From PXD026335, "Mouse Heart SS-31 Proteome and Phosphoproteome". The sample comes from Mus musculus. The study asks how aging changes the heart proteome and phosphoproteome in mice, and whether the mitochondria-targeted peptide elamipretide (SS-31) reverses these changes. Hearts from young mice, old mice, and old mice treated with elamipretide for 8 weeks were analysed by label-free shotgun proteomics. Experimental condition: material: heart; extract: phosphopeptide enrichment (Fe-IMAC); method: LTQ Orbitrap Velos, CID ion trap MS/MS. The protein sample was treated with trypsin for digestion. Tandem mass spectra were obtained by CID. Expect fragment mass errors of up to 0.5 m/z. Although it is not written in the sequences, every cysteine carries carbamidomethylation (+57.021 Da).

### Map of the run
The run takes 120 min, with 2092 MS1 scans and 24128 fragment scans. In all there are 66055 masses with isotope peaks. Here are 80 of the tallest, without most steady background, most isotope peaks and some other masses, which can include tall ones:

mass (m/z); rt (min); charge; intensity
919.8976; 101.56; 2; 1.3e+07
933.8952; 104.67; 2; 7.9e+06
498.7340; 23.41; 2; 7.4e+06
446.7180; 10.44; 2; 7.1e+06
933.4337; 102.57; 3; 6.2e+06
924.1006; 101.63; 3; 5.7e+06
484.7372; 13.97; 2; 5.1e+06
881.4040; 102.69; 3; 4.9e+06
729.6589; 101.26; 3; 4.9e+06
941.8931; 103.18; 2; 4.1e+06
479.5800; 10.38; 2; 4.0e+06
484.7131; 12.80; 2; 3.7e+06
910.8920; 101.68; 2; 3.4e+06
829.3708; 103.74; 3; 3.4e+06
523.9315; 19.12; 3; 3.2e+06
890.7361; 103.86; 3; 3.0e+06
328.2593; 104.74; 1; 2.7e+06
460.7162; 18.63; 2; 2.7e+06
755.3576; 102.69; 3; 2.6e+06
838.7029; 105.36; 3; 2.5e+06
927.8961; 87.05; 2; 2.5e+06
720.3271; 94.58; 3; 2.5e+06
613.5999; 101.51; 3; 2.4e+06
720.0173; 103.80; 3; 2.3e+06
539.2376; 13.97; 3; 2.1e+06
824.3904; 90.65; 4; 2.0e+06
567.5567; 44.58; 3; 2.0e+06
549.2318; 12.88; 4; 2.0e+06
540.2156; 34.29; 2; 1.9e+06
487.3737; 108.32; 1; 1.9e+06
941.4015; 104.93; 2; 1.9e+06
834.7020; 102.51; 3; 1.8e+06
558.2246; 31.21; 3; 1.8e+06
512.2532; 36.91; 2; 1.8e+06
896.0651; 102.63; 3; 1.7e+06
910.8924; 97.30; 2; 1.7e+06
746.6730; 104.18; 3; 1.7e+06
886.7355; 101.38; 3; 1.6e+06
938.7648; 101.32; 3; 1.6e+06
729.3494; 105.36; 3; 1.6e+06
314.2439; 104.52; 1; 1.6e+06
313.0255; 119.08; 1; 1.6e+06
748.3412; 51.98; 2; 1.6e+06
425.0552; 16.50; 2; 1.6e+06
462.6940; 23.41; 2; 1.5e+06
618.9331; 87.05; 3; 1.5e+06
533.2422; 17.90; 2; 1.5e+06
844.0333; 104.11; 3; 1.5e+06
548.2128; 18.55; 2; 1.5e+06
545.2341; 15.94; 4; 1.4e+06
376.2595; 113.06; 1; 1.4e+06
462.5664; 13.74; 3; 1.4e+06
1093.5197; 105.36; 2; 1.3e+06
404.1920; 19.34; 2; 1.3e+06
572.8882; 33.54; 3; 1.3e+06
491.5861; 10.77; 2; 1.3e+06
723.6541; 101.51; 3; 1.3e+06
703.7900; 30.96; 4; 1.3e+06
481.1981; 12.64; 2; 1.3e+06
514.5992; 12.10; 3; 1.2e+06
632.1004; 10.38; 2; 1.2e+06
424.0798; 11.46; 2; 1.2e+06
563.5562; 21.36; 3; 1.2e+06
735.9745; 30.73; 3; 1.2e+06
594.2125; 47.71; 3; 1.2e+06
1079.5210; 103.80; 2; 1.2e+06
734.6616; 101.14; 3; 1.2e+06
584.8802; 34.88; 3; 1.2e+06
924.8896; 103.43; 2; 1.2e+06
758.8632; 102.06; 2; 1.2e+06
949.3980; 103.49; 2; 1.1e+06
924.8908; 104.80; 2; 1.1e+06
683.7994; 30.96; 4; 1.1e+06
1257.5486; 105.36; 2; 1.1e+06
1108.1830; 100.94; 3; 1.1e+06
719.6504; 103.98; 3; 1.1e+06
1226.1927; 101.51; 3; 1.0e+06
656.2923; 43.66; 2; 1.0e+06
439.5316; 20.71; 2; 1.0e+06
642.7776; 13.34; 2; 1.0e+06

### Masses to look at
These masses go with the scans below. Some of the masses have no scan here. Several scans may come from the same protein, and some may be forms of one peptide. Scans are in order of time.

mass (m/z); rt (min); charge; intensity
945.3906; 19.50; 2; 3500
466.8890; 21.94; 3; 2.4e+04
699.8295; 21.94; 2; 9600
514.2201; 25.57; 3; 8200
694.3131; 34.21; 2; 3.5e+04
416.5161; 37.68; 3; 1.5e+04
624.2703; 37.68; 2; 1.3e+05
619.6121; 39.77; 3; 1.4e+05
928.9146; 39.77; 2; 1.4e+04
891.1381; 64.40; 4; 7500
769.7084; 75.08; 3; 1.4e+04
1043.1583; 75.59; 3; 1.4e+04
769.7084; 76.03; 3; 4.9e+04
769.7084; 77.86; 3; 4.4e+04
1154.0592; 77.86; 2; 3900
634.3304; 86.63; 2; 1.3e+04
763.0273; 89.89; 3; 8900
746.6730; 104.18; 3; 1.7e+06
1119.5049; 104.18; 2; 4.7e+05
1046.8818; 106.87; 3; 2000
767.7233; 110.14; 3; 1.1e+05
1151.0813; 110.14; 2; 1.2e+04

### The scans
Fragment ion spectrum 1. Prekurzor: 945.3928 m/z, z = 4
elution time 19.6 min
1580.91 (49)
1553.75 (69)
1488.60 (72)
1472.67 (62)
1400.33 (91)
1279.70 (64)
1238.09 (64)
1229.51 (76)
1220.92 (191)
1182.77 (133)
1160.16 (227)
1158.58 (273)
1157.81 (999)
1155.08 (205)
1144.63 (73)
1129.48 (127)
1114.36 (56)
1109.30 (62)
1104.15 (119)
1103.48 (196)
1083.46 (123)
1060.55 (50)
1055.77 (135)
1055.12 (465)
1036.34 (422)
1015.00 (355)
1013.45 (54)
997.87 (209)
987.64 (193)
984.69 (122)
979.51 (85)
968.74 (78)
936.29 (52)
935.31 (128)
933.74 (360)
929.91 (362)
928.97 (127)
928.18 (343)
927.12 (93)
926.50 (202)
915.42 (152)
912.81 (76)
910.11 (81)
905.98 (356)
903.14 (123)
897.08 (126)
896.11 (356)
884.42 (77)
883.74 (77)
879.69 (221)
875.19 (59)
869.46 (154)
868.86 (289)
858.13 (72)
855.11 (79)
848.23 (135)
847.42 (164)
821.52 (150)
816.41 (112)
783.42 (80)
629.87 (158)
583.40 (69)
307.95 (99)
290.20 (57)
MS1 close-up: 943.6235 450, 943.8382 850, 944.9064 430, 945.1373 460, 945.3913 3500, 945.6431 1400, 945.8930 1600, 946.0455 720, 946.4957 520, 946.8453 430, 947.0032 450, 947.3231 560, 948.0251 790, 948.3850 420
Peptide call: not identified

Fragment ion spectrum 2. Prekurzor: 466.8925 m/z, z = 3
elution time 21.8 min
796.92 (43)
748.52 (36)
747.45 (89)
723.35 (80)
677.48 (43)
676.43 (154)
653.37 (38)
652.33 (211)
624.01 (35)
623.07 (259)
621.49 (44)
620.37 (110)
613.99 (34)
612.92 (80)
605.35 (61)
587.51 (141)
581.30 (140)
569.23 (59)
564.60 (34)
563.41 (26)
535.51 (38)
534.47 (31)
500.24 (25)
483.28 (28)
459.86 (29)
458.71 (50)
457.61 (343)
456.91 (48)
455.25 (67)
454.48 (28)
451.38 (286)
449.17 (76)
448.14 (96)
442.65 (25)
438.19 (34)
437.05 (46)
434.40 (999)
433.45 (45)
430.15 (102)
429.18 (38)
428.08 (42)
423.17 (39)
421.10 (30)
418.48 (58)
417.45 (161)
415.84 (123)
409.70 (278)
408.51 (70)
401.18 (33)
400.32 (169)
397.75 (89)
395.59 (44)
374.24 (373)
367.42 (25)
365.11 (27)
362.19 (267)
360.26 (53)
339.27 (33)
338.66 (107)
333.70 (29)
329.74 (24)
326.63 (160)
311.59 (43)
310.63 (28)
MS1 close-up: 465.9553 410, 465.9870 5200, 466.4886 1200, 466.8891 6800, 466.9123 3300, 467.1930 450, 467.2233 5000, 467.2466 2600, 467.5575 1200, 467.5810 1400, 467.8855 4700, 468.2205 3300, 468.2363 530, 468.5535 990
Peptide call: FRTEAAAAT(ph)PQR (prob. 0.90)
Explained peaks: 434.40 is parent-H3PO4 3+, 374.24 is b7 2+, 451.38 is b9-H3PO4 2+, 409.70 is b8 2+, 362.19 is y6 2+, 652.33 is y5, 400.32 is y3, 676.43 is b6, 581.30 is y4, 338.66 is b6 2+, 397.75 is y7 2+, 747.45 is b7, 723.35 is y6, 612.92 is b11 2+, 605.35 is b5, 677.48 is b6 M+1, 653.37 is y5 M+1, 748.52 is b7 M+1, 401.18 is y3 M+1, 483.28 is y4-H3PO4

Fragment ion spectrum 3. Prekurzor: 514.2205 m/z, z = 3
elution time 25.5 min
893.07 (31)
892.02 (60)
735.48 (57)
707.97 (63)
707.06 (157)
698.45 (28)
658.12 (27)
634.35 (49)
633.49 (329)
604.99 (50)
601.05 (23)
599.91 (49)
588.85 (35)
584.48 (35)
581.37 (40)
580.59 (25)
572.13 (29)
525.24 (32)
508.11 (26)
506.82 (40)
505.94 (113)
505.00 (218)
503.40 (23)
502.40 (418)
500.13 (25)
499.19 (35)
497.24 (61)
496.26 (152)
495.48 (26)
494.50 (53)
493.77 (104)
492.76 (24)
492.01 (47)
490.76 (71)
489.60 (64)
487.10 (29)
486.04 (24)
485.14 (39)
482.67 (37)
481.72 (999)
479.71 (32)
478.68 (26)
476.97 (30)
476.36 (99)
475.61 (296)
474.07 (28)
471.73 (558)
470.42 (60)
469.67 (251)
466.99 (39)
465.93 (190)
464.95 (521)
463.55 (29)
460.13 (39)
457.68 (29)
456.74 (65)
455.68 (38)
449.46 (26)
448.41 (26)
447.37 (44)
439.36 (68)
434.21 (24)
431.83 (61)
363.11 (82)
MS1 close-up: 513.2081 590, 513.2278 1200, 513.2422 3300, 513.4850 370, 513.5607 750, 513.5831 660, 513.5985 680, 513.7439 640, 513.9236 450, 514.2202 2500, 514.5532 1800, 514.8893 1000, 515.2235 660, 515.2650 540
Peptide call: AGFGTKGSS(ph)SSMTSR (prob. 0.35); alternatively AGFGTKGS(ph)SSSMTSR (prob. 0.35); alternatively AGFGTKGSSS(ph)SMTSR (prob. 0.25)
Too few site-determining ions to place the modification firmly.
Explained peaks for the first candidate: 481.72 is parent-H3PO4 3+, 471.73 is y13 3+ or b10-H2O 2+, 633.49 is y12 2+, 475.61 is b11-H3PO4 2+, 707.06 is y13 2+, 363.11 is y3, 431.83 is b10-H3PO4 2+, 434.21 is b5

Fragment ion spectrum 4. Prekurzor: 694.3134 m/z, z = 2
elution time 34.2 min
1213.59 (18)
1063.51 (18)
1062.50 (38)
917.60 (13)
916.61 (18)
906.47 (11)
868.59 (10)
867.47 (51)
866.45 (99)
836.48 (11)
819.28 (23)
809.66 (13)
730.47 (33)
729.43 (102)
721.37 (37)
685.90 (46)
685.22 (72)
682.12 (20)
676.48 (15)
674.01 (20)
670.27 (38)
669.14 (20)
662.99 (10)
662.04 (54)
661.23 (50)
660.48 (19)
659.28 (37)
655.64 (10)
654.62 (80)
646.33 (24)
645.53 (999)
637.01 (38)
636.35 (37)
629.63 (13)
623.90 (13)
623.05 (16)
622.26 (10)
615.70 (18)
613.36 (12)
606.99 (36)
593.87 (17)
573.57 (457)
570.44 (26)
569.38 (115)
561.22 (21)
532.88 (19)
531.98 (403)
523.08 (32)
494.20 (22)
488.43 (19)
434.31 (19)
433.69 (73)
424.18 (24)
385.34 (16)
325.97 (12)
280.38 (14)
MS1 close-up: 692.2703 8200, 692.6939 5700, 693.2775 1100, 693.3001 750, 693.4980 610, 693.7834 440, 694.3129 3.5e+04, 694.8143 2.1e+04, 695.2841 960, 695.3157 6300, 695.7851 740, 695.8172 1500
Peptide call: SGT(ph)PVHCPSPIR (prob. 0.95); alternatively S(ph)GTPVHCPSPIR (prob. 0.05)
Too few site-determining ions to place the modification firmly.
Explained peaks for the first candidate: 645.53 is parent-H3PO4 2+, 573.57 is y10-H3PO4 2+, 531.98 is y9 2+, 569.38 is y5, 729.43 is y6, 866.45 is y7, 433.69 is y7 2+, 867.47 is y7 M+1, 1062.50 is y9, 659.28 is b6, 721.37 is b7-H3PO4, 730.47 is y6 M+1, 570.44 is y5 M+1, 424.18 is b5-H3PO4, 819.28 is b7, 494.20 is a5, 561.22 is b6-H3PO4, 1063.51 is y9 M+1

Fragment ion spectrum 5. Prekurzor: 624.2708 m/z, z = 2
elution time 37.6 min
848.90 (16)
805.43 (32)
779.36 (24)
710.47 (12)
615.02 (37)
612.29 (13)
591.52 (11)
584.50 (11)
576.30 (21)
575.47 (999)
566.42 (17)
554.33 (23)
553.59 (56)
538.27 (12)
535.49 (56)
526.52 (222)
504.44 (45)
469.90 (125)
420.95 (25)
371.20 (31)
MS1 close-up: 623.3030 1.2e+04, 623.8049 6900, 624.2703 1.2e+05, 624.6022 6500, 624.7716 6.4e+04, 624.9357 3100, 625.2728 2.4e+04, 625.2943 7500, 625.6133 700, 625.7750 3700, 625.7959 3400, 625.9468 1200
Peptide call: AAS(ph)PFRS(ph)PVR (prob. 0.99)
Explained peaks: 575.47 is parent-H3PO4 2+, 469.90 is y7 2+, 553.59 is y8 2+, 504.44 is y8-H3PO4 2+, 371.20 is y3, 420.95 is y7-H3PO4 2+, 779.36 is b7-H3PO4, 554.33 is b5, 612.29 is b6-H3PO4, 538.27 is y4

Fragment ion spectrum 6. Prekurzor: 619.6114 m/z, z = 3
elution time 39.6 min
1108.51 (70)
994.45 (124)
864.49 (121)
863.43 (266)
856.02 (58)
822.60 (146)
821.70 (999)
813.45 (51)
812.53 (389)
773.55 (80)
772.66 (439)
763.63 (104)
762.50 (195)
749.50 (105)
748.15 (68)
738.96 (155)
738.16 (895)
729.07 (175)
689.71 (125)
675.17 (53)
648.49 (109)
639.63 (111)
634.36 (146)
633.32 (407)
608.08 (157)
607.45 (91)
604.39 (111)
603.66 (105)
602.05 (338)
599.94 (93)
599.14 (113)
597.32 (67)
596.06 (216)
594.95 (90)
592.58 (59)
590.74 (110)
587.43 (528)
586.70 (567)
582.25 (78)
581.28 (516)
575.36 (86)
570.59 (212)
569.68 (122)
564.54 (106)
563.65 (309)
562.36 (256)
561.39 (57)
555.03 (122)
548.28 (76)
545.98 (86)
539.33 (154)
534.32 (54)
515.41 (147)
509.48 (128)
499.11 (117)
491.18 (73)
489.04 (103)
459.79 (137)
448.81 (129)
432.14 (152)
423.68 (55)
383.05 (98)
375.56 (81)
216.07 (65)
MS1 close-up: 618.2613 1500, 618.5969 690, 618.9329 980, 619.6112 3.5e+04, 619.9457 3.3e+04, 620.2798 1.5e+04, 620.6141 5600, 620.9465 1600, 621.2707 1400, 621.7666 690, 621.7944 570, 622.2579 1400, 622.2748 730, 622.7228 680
Peptide call: SQS(ph)PLRGGMTEAAQTDK (prob. 0.98)
Explained peaks: 821.70 is y15 2+, 738.16 is y14 2+, 586.70 is parent-H3PO4 3+, 772.66 is y15-H3PO4 2+, 633.32 is y6, 812.53 is y15-H2O 2+, 563.65 is b11-H3PO4 2+, 863.43 is y8 or b8, 562.36 is y5, 762.50 is y7, 729.07 is y14-H2O 2+, 539.33 is b10-H2O 2+, 432.14 is b8 2+ or y8 2+, 634.36 is y6 M+1, 448.81 is b9-H3PO4 2+, 689.71 is y13 2+, 994.45 is y9 or b9, 555.03 is y11 2+, 590.74 is y16 3+, 648.49 is b12 2+, 749.50 is b15-H3PO4 2+ or b6, 763.63 is y7 M+1, 383.05 is b3, 545.98 is y11-H2O 2+, 575.36 is b5-H2O, 491.18 is y4, 1108.51 is y11, 748.15 is b14 2+, 216.07 is b2, 856.02 is b16 2+

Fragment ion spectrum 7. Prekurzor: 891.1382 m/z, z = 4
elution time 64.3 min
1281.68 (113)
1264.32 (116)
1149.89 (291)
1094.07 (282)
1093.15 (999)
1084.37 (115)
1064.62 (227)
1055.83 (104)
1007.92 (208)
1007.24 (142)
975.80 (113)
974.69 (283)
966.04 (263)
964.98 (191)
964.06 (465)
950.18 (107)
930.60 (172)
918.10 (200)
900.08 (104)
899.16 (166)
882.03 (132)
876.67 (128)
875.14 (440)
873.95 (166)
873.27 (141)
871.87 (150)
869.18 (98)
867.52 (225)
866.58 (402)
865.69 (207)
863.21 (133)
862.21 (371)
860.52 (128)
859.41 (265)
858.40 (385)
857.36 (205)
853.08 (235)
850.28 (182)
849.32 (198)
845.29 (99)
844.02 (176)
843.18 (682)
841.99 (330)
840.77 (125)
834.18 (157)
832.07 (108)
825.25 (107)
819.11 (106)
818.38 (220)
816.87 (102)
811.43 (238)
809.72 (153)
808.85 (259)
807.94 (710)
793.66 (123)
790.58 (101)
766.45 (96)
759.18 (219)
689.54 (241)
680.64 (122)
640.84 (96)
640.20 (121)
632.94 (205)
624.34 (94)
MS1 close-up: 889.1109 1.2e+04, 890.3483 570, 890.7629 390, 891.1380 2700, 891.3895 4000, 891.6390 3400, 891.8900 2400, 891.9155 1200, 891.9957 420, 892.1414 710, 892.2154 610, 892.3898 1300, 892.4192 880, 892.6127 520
Peptide call: ANGHSTDQPQDLLGNSLQAPAS(ph)PSSSTSSHCSSR (prob. 0.45); alternatively ANGHSTDQPQDLLGNSLQAPASPSSSTSSHCSS(ph)R (prob. 0.10); alternatively ANGHSTDQPQDLLGNSLQAPASPSSSTSSHCS(ph)SR (prob. 0.10); alternatively ANGHSTDQPQDLLGNSLQAPASPSSSTSS(ph)HCSSR (prob. 0.05); alternatively anything else (prob. 0.30)
Too few site-determining ions to place the modification firmly.
Explained peaks for the first candidate: 1093.15 is y21 2+ or b22-H3PO4 2+, 807.94 is y15 2+, 843.18 is y24 3+ or y16 2+, 964.06 is y18 2+, 875.14 is b17 2+, 866.58 is parent-H3PO4 4+, 858.40 is y17-H3PO4 2+, 974.69 is b19 2+, 689.54 is b13 2+, 811.43 is b8, 1064.62 is y20 2+, 818.38 is b16 2+, 632.94 is b12 2+

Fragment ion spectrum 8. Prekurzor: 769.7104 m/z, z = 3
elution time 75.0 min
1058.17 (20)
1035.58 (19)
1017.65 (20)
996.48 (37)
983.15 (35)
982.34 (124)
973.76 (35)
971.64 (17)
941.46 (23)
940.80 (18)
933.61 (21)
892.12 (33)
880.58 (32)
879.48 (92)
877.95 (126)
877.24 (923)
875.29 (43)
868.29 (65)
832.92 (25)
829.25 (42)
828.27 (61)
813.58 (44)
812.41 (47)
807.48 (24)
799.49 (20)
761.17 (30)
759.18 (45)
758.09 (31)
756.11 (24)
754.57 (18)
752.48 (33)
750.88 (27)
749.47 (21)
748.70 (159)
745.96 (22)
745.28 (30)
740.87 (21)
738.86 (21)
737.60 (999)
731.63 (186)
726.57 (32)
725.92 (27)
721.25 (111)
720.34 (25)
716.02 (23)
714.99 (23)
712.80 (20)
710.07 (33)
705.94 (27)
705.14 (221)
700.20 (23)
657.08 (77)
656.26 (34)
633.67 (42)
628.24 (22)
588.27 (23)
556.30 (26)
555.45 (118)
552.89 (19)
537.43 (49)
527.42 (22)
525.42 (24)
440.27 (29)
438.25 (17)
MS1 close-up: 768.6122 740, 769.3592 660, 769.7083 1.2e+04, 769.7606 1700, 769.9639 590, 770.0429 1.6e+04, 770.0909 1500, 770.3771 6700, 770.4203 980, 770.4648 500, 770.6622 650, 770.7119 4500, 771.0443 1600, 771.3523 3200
Peptide call: VSSAPIPCPSPS(ph)PAPSAVPSPPK (prob. 0.80); alternatively VSSAPIPCPS(ph)PSPAPSAVPSPPK (prob. 0.05); alternatively anything else (prob. 0.15)
Too few site-determining ions to place the modification firmly.
Explained peaks for the first candidate: 877.24 is y17 2+, 748.70 is y15 2+, 982.34 is y19 2+, 555.45 is b6, 879.48 is y9, 812.41 is b8, 996.48 is b10, 880.58 is y9 M+1, 556.30 is b6 M+1, 525.42 is y5

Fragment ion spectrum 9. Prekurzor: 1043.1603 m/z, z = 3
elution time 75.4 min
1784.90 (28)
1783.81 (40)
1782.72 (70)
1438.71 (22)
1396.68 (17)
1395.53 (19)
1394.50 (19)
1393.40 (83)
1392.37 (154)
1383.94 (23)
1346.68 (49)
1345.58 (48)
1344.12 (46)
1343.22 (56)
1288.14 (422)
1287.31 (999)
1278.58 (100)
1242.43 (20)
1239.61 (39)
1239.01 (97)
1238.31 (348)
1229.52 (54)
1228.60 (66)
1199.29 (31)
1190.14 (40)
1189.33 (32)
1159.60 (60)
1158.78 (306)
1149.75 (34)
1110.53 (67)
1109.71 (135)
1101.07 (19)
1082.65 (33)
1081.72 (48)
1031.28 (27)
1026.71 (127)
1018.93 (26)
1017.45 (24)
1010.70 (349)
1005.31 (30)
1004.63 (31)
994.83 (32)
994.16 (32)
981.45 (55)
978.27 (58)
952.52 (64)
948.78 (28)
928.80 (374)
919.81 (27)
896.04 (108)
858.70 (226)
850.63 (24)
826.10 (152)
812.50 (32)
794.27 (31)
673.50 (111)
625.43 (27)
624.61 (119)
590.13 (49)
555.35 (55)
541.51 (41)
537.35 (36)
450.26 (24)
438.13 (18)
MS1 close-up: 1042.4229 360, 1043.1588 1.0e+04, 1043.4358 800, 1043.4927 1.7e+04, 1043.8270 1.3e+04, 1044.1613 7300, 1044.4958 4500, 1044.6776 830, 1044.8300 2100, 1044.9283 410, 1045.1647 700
Peptide call: VSSAPIPCPS(ph)PSPAPSAVPS(ph)PPKNVAAEQK (prob. 0.60); alternatively VSSAPIPCPSPS(ph)PAPSAVPS(ph)PPKNVAAEQK (prob. 0.40)
Too few site-determining ions to place the modification firmly.
Explained peaks for the first candidate: 1287.31 is y24 2+, 928.80 is y26 3+, 1010.70 is parent-H3PO4 3+, 1158.78 is y22 2+, 858.70 is y24 3+, 1392.37 is y26 2+, 826.10 is y23 3+ or y24-H3PO4 3+, 1109.71 is y22-H3PO4 2+ or y21 2+, 1026.71 is y20 2+, 624.61 is y12-H3PO4 2+ or y11 2+, 673.50 is y12 2+, 896.04 is y26-H3PO4 3+ or y25 3+, 1239.01 is y23 2+, 1782.72 is b18, 1343.22 is y26-H3PO4 2+, 555.35 is b6, 1346.68 is y13-H3PO4, 1345.58 is y12, 1081.72 is y10, 541.51 is y10 2+, 1783.81 is b18 M+1, 537.35 is b6-H2O, 1082.65 is y10 M+1, 812.50 is b8, 850.63 is y16 2+

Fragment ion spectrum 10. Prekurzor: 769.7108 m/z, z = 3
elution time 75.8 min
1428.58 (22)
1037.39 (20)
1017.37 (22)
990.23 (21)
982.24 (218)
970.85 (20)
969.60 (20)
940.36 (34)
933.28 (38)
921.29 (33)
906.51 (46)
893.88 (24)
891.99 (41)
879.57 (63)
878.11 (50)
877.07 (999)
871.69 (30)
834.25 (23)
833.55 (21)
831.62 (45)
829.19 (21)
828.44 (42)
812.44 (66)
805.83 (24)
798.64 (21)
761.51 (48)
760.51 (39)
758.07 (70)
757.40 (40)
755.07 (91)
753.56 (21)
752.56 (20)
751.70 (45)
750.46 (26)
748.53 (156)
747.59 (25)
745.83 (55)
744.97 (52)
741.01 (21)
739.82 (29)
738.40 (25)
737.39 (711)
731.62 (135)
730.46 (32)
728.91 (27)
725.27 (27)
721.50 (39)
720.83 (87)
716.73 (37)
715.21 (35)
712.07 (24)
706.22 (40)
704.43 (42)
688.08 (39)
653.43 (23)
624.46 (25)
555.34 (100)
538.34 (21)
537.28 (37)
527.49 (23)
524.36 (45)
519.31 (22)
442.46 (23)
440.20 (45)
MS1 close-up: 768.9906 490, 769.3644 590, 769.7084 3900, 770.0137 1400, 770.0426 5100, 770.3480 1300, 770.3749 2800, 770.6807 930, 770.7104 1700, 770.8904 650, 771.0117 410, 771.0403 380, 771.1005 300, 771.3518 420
Peptide call: VSSAPIPCPSPS(ph)PAPSAVPSPPK (prob. 0.50); alternatively VSSAPIPCPS(ph)PSPAPSAVPSPPK (prob. 0.40)
Too few site-determining ions to place the modification firmly.
Explained peaks for the first candidate: 877.07 is y17 2+, 737.39 is parent-H3PO4 3+, 982.24 is y19 2+, 748.53 is y15 2+, 555.34 is b6, 758.07 is b16-H3PO4 2+, 812.44 is b8, 879.57 is y9, 524.36 is y11 2+, 442.46 is b5, 1428.58 is b14

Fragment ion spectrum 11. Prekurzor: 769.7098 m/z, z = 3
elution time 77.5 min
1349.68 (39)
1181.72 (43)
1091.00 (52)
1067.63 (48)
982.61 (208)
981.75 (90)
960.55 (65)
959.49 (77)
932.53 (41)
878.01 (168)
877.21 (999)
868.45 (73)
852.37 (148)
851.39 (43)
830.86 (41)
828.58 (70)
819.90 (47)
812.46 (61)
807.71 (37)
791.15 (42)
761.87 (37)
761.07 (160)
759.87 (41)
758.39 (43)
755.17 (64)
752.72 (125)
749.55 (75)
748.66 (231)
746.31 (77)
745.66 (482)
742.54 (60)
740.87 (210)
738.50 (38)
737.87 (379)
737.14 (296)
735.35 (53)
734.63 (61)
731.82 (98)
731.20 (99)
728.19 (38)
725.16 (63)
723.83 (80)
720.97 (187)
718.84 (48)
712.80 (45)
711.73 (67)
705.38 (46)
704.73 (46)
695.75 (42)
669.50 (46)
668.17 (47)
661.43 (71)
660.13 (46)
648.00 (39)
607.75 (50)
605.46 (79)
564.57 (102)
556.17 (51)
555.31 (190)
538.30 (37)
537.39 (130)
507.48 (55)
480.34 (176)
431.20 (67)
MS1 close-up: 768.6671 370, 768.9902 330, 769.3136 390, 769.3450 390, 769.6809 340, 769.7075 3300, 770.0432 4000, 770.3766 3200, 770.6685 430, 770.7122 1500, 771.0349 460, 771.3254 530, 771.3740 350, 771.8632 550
Peptide call: VSSAPIPCPSPSPAPSAVPS(ph)PPK (prob. 0.90)
Explained peaks: 877.21 is y17 2+, 737.14 is parent-H3PO4 3+, 748.66 is y15 2+, 555.31 is b6, 480.34 is y9 2+, 852.37 is b18 2+, 537.39 is b6-H2O, 564.57 is y11 2+, 605.46 is y5, 959.49 is y9, 812.46 is b8, 556.17 is b6 M+1, 932.53 is y10-H3PO4, 538.30 is b6-H2O M+1

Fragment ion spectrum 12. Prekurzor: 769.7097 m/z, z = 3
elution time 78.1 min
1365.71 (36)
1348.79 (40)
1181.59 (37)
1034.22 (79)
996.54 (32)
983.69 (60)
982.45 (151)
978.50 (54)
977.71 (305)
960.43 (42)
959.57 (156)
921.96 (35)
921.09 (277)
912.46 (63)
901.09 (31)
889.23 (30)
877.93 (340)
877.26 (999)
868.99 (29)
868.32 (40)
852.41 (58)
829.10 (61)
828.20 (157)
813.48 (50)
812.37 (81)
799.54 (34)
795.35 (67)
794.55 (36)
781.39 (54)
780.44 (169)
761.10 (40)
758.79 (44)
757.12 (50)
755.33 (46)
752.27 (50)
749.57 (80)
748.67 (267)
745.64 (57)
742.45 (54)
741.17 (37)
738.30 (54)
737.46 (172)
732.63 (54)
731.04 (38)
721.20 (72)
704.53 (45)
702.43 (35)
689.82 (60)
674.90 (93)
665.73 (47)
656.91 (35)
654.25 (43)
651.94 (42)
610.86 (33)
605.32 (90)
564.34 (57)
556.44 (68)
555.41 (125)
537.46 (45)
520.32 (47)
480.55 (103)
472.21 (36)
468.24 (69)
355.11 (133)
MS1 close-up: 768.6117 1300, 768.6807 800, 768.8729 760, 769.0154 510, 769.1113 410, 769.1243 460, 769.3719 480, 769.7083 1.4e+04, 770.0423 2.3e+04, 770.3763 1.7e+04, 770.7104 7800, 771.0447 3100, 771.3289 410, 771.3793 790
The same precursor as scan 11. Shared peaks include that scan's b6, b8, y5, y9, y9 2+, y11 2+, y15 2+ and y17 2+.
Peptide call: VSSAPIPCPSPSPAPSAVPS(ph)PPK (prob. 0.90)
Explained peaks: 877.26 is y17 2+, 748.67 is y15 2+, 737.46 is parent-H3PO4 3+, 828.20 is y17-H3PO4 2+ or y16 2+, 959.57 is y9, 982.45 is y19 2+, 555.41 is b6, 480.55 is y9 2+, 674.90 is b14 2+, 605.32 is y5, 812.37 is b8, 564.34 is y11 2+, 813.48 is b8 M+1, 537.46 is b6-H2O, 704.53 is y6, 960.43 is y9 M+1, 1348.79 is b14, 996.54 is b10

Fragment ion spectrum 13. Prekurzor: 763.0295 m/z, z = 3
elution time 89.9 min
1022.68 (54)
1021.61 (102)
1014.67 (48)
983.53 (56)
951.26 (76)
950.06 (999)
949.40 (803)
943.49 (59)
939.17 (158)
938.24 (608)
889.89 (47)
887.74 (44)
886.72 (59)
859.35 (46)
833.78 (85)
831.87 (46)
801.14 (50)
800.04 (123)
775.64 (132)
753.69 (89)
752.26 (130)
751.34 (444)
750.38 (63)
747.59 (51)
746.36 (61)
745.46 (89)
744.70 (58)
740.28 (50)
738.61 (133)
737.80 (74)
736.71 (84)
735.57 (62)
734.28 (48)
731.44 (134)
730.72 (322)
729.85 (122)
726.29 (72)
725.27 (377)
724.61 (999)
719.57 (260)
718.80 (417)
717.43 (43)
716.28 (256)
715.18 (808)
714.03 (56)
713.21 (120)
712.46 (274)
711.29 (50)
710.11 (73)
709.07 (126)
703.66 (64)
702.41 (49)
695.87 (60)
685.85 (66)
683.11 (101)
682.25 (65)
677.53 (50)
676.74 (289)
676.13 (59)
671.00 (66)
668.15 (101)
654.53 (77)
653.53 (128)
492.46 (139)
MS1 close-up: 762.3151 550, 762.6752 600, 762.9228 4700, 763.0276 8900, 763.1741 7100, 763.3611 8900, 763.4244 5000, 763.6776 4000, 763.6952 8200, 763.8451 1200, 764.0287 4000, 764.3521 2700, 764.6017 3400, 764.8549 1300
Peptide call: GSTS(ph)PDLLMHQGPPDTAEIIK (prob. 0.75); alternatively GS(ph)TSPDLLMHQGPPDTAEIIK (prob. 0.20); alternatively GST(ph)SPDLLMHQGPPDTAEIIK (prob. 0.05)
Too few site-determining ions to place the modification firmly.
Explained peaks for the first candidate: 715.18 is y19 3+, 938.24 is y17 2+, 718.80 is y13 2+, 730.72 is parent-H3PO4 3+, 492.46 is y9 2+, 775.64 is y14 2+, 653.53 is y12 2+, 983.53 is y9

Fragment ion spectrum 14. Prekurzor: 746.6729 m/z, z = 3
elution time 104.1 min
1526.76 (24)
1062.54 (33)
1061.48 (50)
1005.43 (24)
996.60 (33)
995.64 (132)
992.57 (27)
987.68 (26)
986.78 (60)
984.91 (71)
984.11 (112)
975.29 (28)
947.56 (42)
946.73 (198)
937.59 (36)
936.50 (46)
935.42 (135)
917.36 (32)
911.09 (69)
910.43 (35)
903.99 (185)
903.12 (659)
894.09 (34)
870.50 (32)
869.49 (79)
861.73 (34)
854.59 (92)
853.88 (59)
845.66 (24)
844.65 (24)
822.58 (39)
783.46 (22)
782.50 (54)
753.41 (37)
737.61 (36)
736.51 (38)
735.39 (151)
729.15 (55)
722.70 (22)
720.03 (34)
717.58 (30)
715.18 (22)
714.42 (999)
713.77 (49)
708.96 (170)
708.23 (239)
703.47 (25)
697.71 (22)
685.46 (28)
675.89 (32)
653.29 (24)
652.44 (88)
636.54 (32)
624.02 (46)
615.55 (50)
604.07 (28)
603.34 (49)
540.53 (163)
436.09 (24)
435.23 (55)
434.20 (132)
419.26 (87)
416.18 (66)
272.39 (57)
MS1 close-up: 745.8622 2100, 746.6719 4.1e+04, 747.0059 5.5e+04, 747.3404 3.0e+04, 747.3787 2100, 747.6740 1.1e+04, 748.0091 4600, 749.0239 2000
Peptide call: TFGGAPGFSLGS(ph)PLSS(ph)PVFPR (prob. 0.95)
Explained peaks: 714.42 is parent-H3PO4 3+, 903.12 is y16 2+, 946.73 is y19-H3PO4 2+, 708.96 is y12 2+, 540.53 is y9 2+, 735.39 is b8, 935.42 is b10, 434.20 is b5, 995.64 is y19 2+, 984.11 is b19 2+, 854.59 is y15 2+, 652.44 is y11 2+, 419.26 is y3, 869.49 is y7, 416.18 is b5-H2O, 272.39 is y2, 782.50 is y6, 603.34 is y11-H3PO4 2+, 624.02 is y10 2+, 936.50 is b10 M+1, 822.58 is b9, 736.51 is b8 M+1, 910.43 is b18 2+, 861.73 is b18-H3PO4 2+, 636.54 is b14-H3PO4 2+, 870.50 is y7 M+1, 685.46 is b14 2+, 992.57 is b11, 703.47 is y13-H3PO4 2+, 783.46 is y6 M+1

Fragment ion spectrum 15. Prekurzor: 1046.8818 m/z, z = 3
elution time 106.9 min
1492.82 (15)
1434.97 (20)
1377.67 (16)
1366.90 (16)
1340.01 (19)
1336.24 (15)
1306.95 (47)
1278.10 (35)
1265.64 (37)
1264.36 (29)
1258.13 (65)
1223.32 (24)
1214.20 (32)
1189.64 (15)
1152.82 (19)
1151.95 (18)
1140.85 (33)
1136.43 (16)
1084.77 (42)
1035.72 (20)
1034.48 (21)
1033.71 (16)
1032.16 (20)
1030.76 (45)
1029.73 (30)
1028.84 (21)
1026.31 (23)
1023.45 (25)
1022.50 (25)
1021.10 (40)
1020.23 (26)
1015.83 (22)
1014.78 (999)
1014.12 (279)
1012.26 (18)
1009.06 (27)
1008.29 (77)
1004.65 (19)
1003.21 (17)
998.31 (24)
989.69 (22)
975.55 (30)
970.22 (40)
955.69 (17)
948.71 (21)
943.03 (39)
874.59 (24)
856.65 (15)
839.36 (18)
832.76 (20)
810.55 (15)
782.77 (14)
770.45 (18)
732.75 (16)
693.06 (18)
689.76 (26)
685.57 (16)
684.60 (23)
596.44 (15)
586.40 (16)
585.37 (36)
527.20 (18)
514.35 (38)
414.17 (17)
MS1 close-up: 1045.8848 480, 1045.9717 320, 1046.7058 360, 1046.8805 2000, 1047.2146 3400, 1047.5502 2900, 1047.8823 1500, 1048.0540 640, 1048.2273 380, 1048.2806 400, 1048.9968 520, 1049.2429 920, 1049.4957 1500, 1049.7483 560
Peptide call: (ac)-GDQALSFLKDFLAGGIAAAVS(ph)KTAVAPIER (prob. 0.85); alternatively (ac)-GDQALSFLKDFLAGGIAAAVSKT(ph)AVAPIER (prob. 0.15)
Too few site-determining ions to place the modification firmly.
Explained peaks for the first candidate: 1014.12 is y29 3+, 1306.95 is y25 2+, 514.35 is y4, 585.37 is y5, 1140.85 is y23-H3PO4 2+, 1214.20 is y24-H3PO4 2+, 1264.36 is b26-H3PO4 2+, 1020.23 is y21-H3PO4 2+, 874.59 is b8, 684.60 is y6, 586.40 is y5 M+1

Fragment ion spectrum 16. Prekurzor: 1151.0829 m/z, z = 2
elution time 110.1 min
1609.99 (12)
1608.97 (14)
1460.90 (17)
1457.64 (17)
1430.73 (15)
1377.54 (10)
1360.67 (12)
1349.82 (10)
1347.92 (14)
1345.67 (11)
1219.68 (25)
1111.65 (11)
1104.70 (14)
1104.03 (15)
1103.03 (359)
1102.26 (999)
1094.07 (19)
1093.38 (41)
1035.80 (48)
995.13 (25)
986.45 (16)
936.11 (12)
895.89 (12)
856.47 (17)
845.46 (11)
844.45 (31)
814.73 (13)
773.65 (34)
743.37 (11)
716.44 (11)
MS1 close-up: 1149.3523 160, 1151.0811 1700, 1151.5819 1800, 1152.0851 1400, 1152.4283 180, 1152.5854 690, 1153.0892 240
Peptide call: (ac)-GDQALS(ph)FLKDFLAGGIAAAVSK (prob. 0.90)
Explained peaks: 1102.26 is parent-H3PO4 2+, 773.65 is y9, 844.45 is y10, 995.13 is y20-H3PO4 2+, 1219.68 is y13, 856.47 is b8-H3PO4, 1430.73 is b13-H3PO4, 845.46 is y10 M+1, 743.37 is b7-H3PO4

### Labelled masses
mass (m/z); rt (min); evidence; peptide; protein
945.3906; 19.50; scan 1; unknown; -
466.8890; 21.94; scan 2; FRTEAAAAT(ph)PQR; Bag3
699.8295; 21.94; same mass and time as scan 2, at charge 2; FRTEAAAAT(ph)PQR; Bag3
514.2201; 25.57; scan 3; AGFGTKGSS(ph)SSMTSR (site uncertain); Des
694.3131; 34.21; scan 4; SGT(ph)PVHCPSPIR (site uncertain); Bag3
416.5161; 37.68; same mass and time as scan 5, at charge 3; AAS(ph)PFRS(ph)PVR; Bag3
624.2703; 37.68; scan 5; AAS(ph)PFRS(ph)PVR; Bag3
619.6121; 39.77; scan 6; SQS(ph)PLRGGMTEAAQTDK; Bag3
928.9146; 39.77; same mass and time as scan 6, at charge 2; SQS(ph)PLRGGMTEAAQTDK; Bag3
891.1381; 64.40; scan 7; ANGHSTDQPQDLLGNSLQAPAS(ph)PSSSTSSHCSSR (only a guess); Pakap, if the peptide is right
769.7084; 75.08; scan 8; VSSAPIPCPSPS(ph)PAPSAVPSPPK (site uncertain); Bag3
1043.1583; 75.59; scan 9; VSSAPIPCPS(ph)PSPAPSAVPS(ph)PPKNVAAEQK (site uncertain); Bag3
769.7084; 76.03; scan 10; VSSAPIPCPSPS(ph)PAPSAVPSPPK (site uncertain); Bag3
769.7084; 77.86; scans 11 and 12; VSSAPIPCPSPSPAPSAVPS(ph)PPK; Bag3
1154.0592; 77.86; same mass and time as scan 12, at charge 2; VSSAPIPCPSPSPAPSAVPS(ph)PPK; Bag3
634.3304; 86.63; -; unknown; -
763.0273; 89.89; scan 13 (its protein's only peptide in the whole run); GSTS(ph)PDLLMHQGPPDTAEIIK (site uncertain); Kgd4 (rests on one peptide)
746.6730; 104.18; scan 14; TFGGAPGFSLGS(ph)PLSS(ph)PVFPR; Des
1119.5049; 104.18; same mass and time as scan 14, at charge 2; TFGGAPGFSLGS(ph)PLSS(ph)PVFPR; Des
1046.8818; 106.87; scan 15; (ac)-GDQALSFLKDFLAGGIAAAVS(ph)KTAVAPIER (site uncertain); Slc25a4
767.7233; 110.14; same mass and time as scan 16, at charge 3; (ac)-GDQALS(ph)FLKDFLAGGIAAAVSK; Slc25a4
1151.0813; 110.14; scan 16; (ac)-GDQALS(ph)FLKDFLAGGIAAAVSK; Slc25a4

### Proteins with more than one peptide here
- Scans 2, 4, 5, 6, 8, 9, 10, 11 and 12: 6 peptides of BAG family molecular chaperone regulator 3 (Bag3, Q9JLV1). These scans cover residues 124-152, 268-277, 289-300 and 371-400 of its 577 residues.
- Scans 3 and 14: 2 peptides of Desmin (Des, P31001). These scans cover residues 17-52 of its 469 residues.
- Scans 15 and 16: 2 peptides of ADP/ATP translocase 1 (Slc25a4, P48962). These scans cover residues 2-31 of its 298 residues.